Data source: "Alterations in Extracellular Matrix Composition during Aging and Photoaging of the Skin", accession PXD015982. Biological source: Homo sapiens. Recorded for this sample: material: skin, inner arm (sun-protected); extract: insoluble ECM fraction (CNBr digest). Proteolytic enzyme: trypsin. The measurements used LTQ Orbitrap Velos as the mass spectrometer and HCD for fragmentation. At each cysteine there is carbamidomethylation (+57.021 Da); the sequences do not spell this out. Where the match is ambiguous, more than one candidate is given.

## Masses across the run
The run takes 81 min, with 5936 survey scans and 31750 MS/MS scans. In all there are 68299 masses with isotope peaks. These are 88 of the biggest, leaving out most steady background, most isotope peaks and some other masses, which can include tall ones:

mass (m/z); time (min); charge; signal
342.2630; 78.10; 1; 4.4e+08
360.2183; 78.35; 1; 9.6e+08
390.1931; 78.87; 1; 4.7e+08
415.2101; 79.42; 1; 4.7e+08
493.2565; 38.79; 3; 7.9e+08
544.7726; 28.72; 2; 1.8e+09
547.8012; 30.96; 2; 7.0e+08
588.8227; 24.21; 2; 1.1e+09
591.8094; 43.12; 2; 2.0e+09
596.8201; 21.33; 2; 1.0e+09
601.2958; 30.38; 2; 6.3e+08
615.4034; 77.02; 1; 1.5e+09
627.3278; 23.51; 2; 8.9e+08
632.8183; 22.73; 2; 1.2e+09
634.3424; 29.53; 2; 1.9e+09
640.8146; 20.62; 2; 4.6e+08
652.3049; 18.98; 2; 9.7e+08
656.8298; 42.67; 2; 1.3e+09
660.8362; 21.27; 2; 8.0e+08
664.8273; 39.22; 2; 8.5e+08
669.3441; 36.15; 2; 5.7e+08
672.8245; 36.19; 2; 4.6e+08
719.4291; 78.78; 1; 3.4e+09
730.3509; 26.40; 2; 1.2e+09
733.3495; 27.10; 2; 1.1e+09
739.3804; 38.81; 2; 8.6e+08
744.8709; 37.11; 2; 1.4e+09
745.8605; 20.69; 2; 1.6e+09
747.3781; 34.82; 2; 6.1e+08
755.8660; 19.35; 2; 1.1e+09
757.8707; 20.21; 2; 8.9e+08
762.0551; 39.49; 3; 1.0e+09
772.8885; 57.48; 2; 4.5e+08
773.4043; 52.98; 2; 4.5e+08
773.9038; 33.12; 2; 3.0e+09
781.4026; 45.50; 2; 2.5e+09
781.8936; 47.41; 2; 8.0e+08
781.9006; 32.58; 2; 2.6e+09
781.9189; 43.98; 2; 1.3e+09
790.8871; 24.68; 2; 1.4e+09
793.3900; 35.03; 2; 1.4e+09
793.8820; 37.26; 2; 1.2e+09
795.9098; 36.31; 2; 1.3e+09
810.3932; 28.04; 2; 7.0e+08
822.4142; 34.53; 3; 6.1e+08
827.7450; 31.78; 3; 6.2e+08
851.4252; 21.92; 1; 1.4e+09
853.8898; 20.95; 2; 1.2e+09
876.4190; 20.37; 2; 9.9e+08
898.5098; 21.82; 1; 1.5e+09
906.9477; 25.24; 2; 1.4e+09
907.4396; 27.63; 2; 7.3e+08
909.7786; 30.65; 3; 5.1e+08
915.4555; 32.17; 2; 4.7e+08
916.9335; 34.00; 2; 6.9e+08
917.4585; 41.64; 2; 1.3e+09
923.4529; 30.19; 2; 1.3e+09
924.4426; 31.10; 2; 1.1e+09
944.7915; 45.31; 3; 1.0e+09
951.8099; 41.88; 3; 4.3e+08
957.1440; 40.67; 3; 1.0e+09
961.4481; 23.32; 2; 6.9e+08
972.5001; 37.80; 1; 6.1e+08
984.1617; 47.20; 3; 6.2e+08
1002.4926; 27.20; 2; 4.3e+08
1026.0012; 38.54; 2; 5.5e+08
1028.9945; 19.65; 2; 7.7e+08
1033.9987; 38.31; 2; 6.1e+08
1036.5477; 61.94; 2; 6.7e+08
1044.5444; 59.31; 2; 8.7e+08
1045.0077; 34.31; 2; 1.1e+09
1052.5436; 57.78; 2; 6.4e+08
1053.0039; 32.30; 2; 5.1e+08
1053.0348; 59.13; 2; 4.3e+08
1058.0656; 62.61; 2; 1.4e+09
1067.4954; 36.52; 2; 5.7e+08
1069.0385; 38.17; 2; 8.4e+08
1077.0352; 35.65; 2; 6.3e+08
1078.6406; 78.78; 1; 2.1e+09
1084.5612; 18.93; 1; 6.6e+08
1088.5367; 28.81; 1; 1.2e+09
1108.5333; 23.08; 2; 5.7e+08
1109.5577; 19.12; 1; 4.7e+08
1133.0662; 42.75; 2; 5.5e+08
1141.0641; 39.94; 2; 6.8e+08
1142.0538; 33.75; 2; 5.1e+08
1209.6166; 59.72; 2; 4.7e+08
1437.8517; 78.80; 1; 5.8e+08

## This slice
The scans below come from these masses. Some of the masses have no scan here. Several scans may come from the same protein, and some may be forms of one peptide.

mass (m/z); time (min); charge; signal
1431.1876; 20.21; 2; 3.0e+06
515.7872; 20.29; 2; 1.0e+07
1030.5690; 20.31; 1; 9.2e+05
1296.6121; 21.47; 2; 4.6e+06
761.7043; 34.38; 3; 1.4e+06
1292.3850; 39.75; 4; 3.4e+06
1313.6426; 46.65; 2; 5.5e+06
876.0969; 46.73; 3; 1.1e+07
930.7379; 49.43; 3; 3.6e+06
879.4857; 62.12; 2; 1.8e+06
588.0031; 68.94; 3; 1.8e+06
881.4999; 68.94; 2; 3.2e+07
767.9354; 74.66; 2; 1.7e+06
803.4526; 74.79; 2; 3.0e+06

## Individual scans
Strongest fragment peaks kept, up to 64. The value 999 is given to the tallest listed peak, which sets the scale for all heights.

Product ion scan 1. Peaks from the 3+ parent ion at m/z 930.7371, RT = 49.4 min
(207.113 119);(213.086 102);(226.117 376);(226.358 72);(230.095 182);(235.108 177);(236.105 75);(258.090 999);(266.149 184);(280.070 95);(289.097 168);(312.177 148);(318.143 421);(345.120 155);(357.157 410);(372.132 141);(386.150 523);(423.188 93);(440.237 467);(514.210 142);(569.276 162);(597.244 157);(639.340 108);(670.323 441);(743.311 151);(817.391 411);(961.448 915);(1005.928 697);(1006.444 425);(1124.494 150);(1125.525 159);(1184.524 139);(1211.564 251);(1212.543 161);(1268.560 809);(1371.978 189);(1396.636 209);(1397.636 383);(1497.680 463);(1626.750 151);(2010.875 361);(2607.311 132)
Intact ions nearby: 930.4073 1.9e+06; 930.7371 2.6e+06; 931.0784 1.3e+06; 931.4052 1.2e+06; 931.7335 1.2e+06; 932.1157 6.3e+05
Matches:
1. TSFSPCVPQCQTQGSYGSFTEQHR picked at isotope +1 70%
2. TSFSPCVPQCQ(+0.98)TQGSYGSFTEQHR 5%
3. TSFSPCVPQ(+0.98)CQTQGSYGSFTEQHR 5%
4. something else 20%
Marked peaks for the first candidate: y2 = 312.18; y3 = 440.24; y4 = 569.28; y5 = 670.32; y6 = 817.39; y8 = 961.45; y9 = 1124.49; y10 = 1211.56; y11 = 1268.56; y12 = 1396.64; y13 = 1497.68; y17 = 2010.88; y17^2+ = 1005.93; b4 = 423.19; b3-18 = 318.14; internal SF-28 = 207.11; internal PQ = 226.12; internal PC-28 = 230.10; internal SF = 235.11; internal PC = 258.09; internal QC = 289.10; internal SPC = 345.12; internal PCV = 357.16; internal PQC = 386.15; internal PQCQ = 514.21; internal PQCQTQ = 743.31; y17^2+ isotope = 1006.44; y12 isotope = 1397.64

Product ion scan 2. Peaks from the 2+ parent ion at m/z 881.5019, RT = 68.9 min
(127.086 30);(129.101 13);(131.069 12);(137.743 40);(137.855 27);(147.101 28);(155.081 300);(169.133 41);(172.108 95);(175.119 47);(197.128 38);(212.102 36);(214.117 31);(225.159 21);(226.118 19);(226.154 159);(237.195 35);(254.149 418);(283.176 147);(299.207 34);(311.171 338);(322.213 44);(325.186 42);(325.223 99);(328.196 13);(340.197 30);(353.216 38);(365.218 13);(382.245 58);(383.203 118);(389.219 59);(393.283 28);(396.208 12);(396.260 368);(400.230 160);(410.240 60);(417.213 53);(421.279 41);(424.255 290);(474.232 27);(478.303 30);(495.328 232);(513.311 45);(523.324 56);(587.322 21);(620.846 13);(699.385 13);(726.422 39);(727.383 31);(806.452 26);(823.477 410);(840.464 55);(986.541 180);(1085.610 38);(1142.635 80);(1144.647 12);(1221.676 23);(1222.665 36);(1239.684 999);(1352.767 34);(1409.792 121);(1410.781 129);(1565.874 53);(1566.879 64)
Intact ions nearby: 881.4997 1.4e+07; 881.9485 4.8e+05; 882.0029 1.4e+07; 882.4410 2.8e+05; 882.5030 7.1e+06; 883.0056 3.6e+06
Matches:
1. VPGVGLPGVYPGGVLPGAR 99%
Marked peaks: y1 = 175.12; y4 = 400.23; y5 = 513.31; y8 = 726.42; y9 = 823.48; y10 = 986.54; y11 = 1085.61; y12 = 1142.64; y13 = 1239.68; y14 = 1352.77; y15 = 1409.79; y17 = 1565.87; b2 = 197.13; b3 = 254.15; b4 = 353.22; b5 = 410.24; b6 = 523.32; y4-17 = 383.20; y9-17 = 806.45; y13-17 = 1222.67; a2 = 169.13; a3 = 226.15; a4 = 325.22; a5 = 382.25; a6 = 495.33; internal PG-28 = 127.09; internal PG = 155.08; internal PGG = 212.10; internal GVG = 214.12; internal PGA = 226.12; internal PGVG = 311.17; internal GLPG = 325.19; internal PGVY = 417.21; internal PGVGL = 424.26; y15 isotope = 1410.78; y17 isotope = 1566.88

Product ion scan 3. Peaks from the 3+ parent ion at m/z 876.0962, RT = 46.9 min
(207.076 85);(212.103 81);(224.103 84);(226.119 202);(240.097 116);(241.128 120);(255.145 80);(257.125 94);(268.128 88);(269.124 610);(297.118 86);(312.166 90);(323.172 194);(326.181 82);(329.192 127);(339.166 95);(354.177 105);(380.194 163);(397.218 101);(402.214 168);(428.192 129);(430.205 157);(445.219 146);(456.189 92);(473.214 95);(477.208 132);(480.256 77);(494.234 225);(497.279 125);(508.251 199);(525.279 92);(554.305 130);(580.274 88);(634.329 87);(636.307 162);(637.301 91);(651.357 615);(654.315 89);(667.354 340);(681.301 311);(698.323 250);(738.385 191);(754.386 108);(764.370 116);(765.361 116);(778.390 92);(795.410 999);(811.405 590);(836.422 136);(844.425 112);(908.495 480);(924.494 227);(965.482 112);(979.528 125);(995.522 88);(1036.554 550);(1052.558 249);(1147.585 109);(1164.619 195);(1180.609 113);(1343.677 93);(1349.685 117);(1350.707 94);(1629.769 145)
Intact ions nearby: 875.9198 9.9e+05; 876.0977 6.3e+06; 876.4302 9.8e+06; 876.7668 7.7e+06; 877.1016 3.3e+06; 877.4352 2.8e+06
Matches:
1. GFPGNPGAP(+15.99)GSPGPAGQQGAIGSPGPAGPR 40%
2. GFPGNPGAPGSP(+15.99)GPAGQQGAIGSPGPAGPR 30%
3. something else 30%
The doubt is over which residue is modified.
Marked peaks for the first candidate: y3 = 329.19; y5 = 497.28; y6 = 554.31; y7 = 651.36; y7^2+ = 326.18; y8 = 738.39; y9 = 795.41; y10 = 908.50; y11 = 979.53; y12 = 1036.55; y13 = 1164.62; y15 = 1349.69; y19^2+ = 836.42; b5 = 473.21; b8 = 698.32; y2-17 = 255.15; y3-17 = 312.17; y5-17 = 480.26; y7-17 = 634.33; y9-17 = 778.39; y13-17 = 1147.59; b5-17 = 456.19; b8-17 = 681.30; a5 = 445.22; internal NP = 212.10; internal PGA = 226.12; internal QQ = 257.13; internal PGN = 269.12; internal PGPA = 323.17; internal PGAP(+15.99) = 339.17; internal PAGQ = 354.18; internal PGPAG = 380.19; internal PGNPGA = 494.23; internal PGPAGQ = 508.25; y15 isotope = 1350.71

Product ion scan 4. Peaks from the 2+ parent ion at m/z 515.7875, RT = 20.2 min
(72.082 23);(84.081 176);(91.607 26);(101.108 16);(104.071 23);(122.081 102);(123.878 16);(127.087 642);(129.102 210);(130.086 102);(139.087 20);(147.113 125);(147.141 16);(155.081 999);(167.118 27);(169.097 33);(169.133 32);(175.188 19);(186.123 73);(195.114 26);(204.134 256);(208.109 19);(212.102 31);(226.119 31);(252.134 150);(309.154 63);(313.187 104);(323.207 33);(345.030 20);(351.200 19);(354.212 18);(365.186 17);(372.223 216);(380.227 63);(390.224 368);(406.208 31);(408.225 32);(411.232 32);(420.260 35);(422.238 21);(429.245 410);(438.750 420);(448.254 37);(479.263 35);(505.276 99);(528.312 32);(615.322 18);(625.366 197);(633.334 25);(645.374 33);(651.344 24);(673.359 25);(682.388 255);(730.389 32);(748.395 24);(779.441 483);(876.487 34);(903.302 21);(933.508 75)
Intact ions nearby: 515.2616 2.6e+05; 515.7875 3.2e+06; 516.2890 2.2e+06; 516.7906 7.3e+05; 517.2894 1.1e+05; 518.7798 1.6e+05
Matches:
1. PGPPGPVGPAGK 99%
Marked peaks: y1 = 147.11; y2 = 204.13; y4 = 372.22; y5 = 429.25; y6 = 528.31; y7 = 625.37; y7^2+ = 313.19; y8 = 682.39; y9 = 779.44; y9^2+ = 390.22; y10 = 876.49; y10^2+ = 438.75; y11 = 933.51; b2 = 155.08; b3 = 252.13; b5 = 406.21; y1-18 = 129.10; y1-17 = 130.09; y2-18 = 186.12; y4-18 = 354.21; a2 = 127.09; internal PP-28 = 167.12; internal PA = 169.10; internal PP = 195.11; internal GPA = 226.12; internal GPPG = 309.15; internal PGPV = 351.20; internal PGPVG = 408.23; internal PVGPA = 422.24; internal PPGPV = 448.25; internal PVGPAG = 479.26; internal PPGPVG = 505.28; imm V = 72.08; imm K-17 = 84.08; imm K = 101.11

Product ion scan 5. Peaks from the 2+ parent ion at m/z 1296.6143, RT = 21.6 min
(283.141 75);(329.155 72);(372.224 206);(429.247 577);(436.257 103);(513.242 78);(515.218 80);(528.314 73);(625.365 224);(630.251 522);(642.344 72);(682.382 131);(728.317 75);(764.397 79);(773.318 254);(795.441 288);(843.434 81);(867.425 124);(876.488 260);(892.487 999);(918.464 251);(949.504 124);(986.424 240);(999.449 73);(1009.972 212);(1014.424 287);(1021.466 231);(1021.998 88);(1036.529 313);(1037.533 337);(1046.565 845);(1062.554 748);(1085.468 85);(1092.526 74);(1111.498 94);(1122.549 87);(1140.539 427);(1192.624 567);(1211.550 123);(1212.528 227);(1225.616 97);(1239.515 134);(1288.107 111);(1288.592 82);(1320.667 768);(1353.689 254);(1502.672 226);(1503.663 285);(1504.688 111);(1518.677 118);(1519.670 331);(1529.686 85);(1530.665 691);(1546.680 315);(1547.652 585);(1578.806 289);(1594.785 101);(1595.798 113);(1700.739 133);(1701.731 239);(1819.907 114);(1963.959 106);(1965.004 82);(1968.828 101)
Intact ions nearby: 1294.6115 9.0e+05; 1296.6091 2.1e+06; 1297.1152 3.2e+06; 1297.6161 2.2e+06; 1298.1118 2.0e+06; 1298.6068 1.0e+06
Relative to scan 4, this peptide measures about 1561.65 Da heavier. Recurring here: scan 4's y4, y5, y6, y7 and y8.
Matches:
1. GDRGENGSP(+15.99)GAPGAPGHP(+15.99)GPP(+15.99)GPVGPAGK 55%
2. GDRGENGSP(+15.99)GAPGAP(+15.99)GHPGPP(+15.99)GPVGPAGK 15%
3. something else 30%
The doubt is over which residue is modified.
Marked peaks for the first candidate: y4 = 372.22; y5 = 429.25; y6 = 528.31; y7 = 625.37; y8 = 682.38; y9 = 795.44; y10 = 892.49; y11 = 949.50; y12 = 1062.55; y15 = 1353.69; y18 = 1578.81; y21 = 1819.91; y23 = 1963.96; b3 = 329.16; b5 = 515.22; b8 = 773.32; b11 = 1014.42; b14 = 1239.52; b17 = 1530.67; b19 = 1700.74; a11 = 986.42; a14 = 1211.55; a17 = 1502.67; precursor-17^2+ = 1288.11; internal GAPG = 283.14; precursor-17^2+ isotope = 1288.59; a17 isotope = 1503.66; a17 2nd isotope = 1504.69; b19 isotope = 1701.73

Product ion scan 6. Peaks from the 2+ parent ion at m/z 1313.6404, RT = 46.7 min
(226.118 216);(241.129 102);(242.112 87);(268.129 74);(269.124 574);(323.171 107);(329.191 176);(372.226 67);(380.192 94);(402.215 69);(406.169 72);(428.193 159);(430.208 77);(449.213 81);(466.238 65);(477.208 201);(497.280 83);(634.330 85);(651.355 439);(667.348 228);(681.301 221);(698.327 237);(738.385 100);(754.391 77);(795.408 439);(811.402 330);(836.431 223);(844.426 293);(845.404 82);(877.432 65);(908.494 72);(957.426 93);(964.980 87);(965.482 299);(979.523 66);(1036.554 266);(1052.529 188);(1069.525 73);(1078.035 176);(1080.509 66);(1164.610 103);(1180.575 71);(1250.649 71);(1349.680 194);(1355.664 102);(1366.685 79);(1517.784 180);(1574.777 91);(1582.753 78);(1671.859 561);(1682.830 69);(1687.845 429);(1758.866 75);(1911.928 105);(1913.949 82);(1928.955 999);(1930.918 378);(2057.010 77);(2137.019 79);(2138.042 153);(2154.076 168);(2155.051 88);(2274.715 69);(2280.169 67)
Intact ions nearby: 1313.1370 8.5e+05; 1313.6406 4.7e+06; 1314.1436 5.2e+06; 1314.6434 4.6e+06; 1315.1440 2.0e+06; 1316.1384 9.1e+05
Matches:
1. GFPGNPGAP(+15.99)GSPGPAGQQGAIGSPGPAGPR 55%
2. GFPGNPGAPGSP(+15.99)GPAGQQGAIGSPGPAGPR 20%
3. something else 25%
The doubt is over which residue is modified.
Marked peaks for the first candidate: y3 = 329.19; y5 = 497.28; y7 = 651.36; y8 = 738.39; y9 = 795.41; y10 = 908.49; y11 = 979.52; y12 = 1036.55; y13 = 1164.61; y15 = 1349.68; y17 = 1517.78; y18 = 1574.78; y19 = 1671.86; y19^2+ = 836.43; y20 = 1758.87; y22 = 1928.96; y22^2+ = 964.98; y24 = 2057.01; y25 = 2154.08; b8 = 698.33; y7-17 = 634.33; y22-17 = 1911.93; y25-17 = 2137.02; b8-17 = 681.30; internal PGA = 226.12; internal GAP(+15.99) = 242.11; internal PGN = 269.12; internal PGPA = 323.17; internal PGPAG = 380.19; y25-17 isotope = 2138.04; y25 isotope = 2155.05

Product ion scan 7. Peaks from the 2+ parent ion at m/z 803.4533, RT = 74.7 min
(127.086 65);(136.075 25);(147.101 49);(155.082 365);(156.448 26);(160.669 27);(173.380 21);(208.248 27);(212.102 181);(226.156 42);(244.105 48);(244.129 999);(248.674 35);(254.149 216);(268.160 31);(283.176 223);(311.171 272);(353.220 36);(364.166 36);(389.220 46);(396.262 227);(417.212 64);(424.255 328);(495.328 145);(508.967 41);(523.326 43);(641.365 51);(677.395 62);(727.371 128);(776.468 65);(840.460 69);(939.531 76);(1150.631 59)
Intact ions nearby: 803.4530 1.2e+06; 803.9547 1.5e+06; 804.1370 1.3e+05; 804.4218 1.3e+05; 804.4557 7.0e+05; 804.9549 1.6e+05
Against scan 2, this peptide measures about 156.10 Da lighter. Recurring here: scan 2's b3, b4 and b6. Moved by the same mass: scan 2's y4 to 244.13 (y3 here).
Matches:
1. VPGVGLPGVYPGGVLPGA 90%
Marked peaks: y3 = 244.13; b3 = 254.15; b4 = 353.22; b6 = 523.33; b8 = 677.40; b9 = 776.47; b10 = 939.53; b13 = 1150.63; a3 = 226.16; a6 = 495.33; internal PGG = 212.10; internal PGVG = 311.17; internal PGVY = 417.21; internal PGVGL = 424.26; imm Y = 136.08

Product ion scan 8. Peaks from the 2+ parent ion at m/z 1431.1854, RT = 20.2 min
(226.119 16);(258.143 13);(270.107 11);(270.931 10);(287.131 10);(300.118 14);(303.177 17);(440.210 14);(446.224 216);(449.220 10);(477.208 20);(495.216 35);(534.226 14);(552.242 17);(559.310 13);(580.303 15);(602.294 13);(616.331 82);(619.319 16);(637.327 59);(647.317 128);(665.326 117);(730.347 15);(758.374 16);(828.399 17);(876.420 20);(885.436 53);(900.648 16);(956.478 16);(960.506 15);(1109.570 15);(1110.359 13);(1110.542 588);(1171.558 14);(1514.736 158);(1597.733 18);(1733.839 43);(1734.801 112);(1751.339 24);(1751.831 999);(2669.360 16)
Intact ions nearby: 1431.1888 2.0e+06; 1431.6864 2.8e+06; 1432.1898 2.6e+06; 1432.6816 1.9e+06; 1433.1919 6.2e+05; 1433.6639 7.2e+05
Matches: not identified

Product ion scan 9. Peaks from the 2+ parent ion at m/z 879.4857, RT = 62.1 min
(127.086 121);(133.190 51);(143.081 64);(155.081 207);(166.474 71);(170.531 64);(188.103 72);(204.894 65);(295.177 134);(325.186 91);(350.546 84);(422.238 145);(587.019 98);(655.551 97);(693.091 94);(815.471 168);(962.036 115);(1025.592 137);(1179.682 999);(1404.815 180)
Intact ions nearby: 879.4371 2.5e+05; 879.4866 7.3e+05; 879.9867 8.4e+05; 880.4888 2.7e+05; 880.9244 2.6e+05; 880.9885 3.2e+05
Matches:
1. AQGPPGAPGPLGIAGITGAR 60%
2. something else 40%
Marked peaks: y9 = 815.47; y11 = 1025.59; y13 = 1179.68; y16 = 1404.82; internal GP-28 = 127.09; internal GP = 155.08; internal GPLG = 325.19; internal PGPLG = 422.24

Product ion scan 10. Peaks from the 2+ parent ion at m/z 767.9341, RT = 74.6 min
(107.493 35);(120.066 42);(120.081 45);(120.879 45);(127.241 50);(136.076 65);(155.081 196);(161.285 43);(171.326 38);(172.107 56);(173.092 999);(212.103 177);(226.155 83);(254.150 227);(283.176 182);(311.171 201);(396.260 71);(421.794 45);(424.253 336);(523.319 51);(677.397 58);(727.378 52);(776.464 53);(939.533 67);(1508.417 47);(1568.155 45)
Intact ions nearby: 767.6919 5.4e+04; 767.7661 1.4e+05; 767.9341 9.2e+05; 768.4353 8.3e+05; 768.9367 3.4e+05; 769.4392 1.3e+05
Compared with scan 7, the neutral mass is about 71.04 Da lighter. Shared peaks include scan 7's b3, b6, b8, b9 and b10. Moved by the same mass: that scan's y3 to 173.09 (y2 here).
Matches:
1. VPGVGLPGVYPGGVLPG 90%
Marked peaks: y2 = 173.09; b3 = 254.15; b6 = 523.32; b8 = 677.40; b9 = 776.46; b10 = 939.53; y2-18 = 155.08; a3 = 226.16; internal PGG = 212.10; internal PGVG = 311.17; internal PGVGL = 424.25; imm Y = 136.08

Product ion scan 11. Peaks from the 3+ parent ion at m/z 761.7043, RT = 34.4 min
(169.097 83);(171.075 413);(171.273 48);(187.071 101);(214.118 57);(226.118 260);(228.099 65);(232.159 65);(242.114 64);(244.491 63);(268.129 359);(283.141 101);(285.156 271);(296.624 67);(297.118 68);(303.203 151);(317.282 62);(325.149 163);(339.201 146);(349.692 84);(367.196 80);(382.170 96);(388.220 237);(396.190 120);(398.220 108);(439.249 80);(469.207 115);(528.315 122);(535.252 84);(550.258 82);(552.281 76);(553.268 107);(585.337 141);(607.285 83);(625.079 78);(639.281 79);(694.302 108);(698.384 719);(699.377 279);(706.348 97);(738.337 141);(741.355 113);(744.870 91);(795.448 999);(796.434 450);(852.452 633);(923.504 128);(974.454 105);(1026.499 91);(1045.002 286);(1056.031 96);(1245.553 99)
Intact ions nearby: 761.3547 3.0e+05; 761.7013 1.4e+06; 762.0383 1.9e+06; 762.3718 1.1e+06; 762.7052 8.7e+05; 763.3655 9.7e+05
Matches:
1. GEGGPP(+15.99)GVAGPP(+15.99)GGSGPAGPP(+15.99)GPQGVK 35%
2. something else 65%
Marked peaks: y3 = 303.20; y5 = 528.32; y6 = 585.34; y7 = 698.38; y7^2+ = 349.69; y8 = 795.45; y8^2+ = 398.22; y9 = 852.45; y10 = 923.50; y17^2+ = 744.87; b2 = 187.07; b9 = 738.34; b16-18 = 1245.55; internal AGP = 226.12; internal P(+15.99)GG = 228.10; internal SGP = 242.11; internal GPP(+15.99) = 268.13; internal GPQ = 283.14; internal QGV = 285.16; internal GGPP(+15.99) = 325.15; internal PP(+15.99)GV = 367.20; internal P(+15.99)GPQ = 396.19; internal PP(+15.99)GGSG = 469.21; internal PP(+15.99)GPQG = 550.26; internal P(+15.99)GPQGV = 552.28; y7 isotope = 699.38

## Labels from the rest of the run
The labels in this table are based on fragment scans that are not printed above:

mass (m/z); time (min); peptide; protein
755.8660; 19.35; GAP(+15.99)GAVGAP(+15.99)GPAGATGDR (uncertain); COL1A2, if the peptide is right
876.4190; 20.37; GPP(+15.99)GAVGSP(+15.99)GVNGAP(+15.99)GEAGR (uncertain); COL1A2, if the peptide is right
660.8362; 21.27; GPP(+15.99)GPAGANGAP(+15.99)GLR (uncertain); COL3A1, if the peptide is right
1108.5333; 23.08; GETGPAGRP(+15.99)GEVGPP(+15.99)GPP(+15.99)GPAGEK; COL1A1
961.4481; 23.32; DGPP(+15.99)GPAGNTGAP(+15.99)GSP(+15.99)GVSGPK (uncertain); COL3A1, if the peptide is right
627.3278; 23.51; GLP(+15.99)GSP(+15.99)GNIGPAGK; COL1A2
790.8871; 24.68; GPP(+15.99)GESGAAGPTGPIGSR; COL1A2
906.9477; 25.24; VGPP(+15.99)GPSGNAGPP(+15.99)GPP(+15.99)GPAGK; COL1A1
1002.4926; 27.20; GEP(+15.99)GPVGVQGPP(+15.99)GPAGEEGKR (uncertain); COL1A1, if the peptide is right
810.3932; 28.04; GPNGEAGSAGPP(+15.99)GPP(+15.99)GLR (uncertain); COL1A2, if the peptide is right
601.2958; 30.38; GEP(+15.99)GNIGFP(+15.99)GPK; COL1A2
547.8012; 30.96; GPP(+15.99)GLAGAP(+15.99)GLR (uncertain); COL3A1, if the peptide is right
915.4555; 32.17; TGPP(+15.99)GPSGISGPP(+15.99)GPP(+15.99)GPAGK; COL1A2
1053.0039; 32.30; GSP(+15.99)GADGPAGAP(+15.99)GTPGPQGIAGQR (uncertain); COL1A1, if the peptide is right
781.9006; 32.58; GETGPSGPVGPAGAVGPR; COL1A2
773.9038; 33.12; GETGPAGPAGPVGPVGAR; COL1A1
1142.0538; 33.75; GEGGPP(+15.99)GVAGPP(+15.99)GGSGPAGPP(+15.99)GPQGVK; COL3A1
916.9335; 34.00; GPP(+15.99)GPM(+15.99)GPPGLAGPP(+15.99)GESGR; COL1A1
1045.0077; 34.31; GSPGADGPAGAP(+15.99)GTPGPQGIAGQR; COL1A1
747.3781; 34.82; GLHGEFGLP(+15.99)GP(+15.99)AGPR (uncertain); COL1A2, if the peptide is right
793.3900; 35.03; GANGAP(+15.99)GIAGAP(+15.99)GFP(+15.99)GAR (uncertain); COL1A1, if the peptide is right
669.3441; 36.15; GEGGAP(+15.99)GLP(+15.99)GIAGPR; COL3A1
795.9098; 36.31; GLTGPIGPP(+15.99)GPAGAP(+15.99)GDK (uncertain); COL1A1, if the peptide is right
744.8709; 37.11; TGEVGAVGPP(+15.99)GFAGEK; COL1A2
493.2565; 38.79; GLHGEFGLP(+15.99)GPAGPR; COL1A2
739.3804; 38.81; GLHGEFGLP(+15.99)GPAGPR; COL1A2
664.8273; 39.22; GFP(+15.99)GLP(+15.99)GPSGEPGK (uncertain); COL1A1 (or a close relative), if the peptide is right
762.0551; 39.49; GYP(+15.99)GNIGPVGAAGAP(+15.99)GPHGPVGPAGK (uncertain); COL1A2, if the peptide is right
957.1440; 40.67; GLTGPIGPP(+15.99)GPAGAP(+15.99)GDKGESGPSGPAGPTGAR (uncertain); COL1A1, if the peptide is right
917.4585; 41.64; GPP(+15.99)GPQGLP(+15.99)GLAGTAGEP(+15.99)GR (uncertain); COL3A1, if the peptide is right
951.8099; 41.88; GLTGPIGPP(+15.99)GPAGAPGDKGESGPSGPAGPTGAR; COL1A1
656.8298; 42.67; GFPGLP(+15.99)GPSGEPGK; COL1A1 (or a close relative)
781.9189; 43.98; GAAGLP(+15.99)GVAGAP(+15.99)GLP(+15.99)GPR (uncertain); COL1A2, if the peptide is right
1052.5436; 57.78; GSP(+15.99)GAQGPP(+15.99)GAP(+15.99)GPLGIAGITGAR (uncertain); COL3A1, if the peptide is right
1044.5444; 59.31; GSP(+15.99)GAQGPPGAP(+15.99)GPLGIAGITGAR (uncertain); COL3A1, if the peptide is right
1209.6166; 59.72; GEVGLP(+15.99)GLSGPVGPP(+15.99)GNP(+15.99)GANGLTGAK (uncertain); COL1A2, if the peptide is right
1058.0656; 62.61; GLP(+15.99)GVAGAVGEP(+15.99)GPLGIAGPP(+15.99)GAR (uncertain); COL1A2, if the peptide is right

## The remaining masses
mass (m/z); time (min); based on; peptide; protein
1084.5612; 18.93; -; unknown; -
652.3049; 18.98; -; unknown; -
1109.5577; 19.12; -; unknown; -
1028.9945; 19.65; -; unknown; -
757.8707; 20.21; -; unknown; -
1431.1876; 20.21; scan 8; unknown; -
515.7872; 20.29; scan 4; PGPPGPVGPAGK; COL3A1
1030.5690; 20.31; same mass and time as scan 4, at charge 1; PGPPGPVGPAGK; COL3A1
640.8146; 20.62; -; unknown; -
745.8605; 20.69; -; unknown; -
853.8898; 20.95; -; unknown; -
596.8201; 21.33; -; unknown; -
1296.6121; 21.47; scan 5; GDRGENGSP(+15.99)GAPGAPGHP(+15.99)GPP(+15.99)GPVGPAGK (uncertain); COL3A1, if the peptide is right
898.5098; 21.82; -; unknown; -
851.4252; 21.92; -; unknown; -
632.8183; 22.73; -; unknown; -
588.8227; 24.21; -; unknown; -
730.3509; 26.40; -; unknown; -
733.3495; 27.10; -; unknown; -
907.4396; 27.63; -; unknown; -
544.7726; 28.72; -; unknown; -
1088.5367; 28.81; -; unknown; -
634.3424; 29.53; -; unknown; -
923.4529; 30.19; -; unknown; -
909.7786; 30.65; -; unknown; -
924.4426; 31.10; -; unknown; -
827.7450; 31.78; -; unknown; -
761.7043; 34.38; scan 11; GEGGPP(+15.99)GVAGPP(+15.99)GGSGPAGPP(+15.99)GPQGVK (only a guess); COL3A1, if the peptide is right
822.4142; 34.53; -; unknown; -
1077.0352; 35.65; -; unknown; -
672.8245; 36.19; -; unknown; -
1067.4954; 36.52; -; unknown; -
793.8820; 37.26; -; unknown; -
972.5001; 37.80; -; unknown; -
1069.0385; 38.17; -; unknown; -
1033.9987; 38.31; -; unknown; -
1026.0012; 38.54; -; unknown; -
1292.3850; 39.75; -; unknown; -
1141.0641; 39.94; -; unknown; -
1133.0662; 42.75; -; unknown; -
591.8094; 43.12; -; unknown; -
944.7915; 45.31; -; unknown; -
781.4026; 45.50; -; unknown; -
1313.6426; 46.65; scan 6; GFPGNPGAP(+15.99)GSPGPAGQQGAIGSPGPAGPR (uncertain); COL3A1, if the peptide is right
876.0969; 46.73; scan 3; GFPGNPGAP(+15.99)GSPGPAGQQGAIGSPGPAGPR (only a guess); COL3A1, if the peptide is right
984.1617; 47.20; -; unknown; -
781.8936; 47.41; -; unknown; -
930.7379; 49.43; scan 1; TSFSPCVPQCQTQGSYGSFTEQHR picked at isotope +1 (modification uncertain); KPRP (or a close relative)
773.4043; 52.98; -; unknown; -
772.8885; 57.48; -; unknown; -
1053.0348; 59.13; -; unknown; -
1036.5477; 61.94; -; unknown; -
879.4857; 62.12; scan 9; AQGPPGAPGPLGIAGITGAR (uncertain); COL3A1, if the peptide is right
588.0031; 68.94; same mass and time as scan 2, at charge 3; VPGVGLPGVYPGGVLPGAR; ELN
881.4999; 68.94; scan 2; VPGVGLPGVYPGGVLPGAR; ELN
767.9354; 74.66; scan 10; VPGVGLPGVYPGGVLPG; ELN
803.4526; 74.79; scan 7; VPGVGLPGVYPGGVLPGA; ELN
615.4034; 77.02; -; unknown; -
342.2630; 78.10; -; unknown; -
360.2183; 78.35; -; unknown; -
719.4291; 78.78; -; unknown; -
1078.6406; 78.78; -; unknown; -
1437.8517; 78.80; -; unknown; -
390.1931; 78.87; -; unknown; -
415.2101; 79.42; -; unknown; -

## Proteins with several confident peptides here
- Scans 2, 7 and 10: 3 peptides of Elastin (ELN, P15502). These scans cover residues 141-159 of its 786 residues.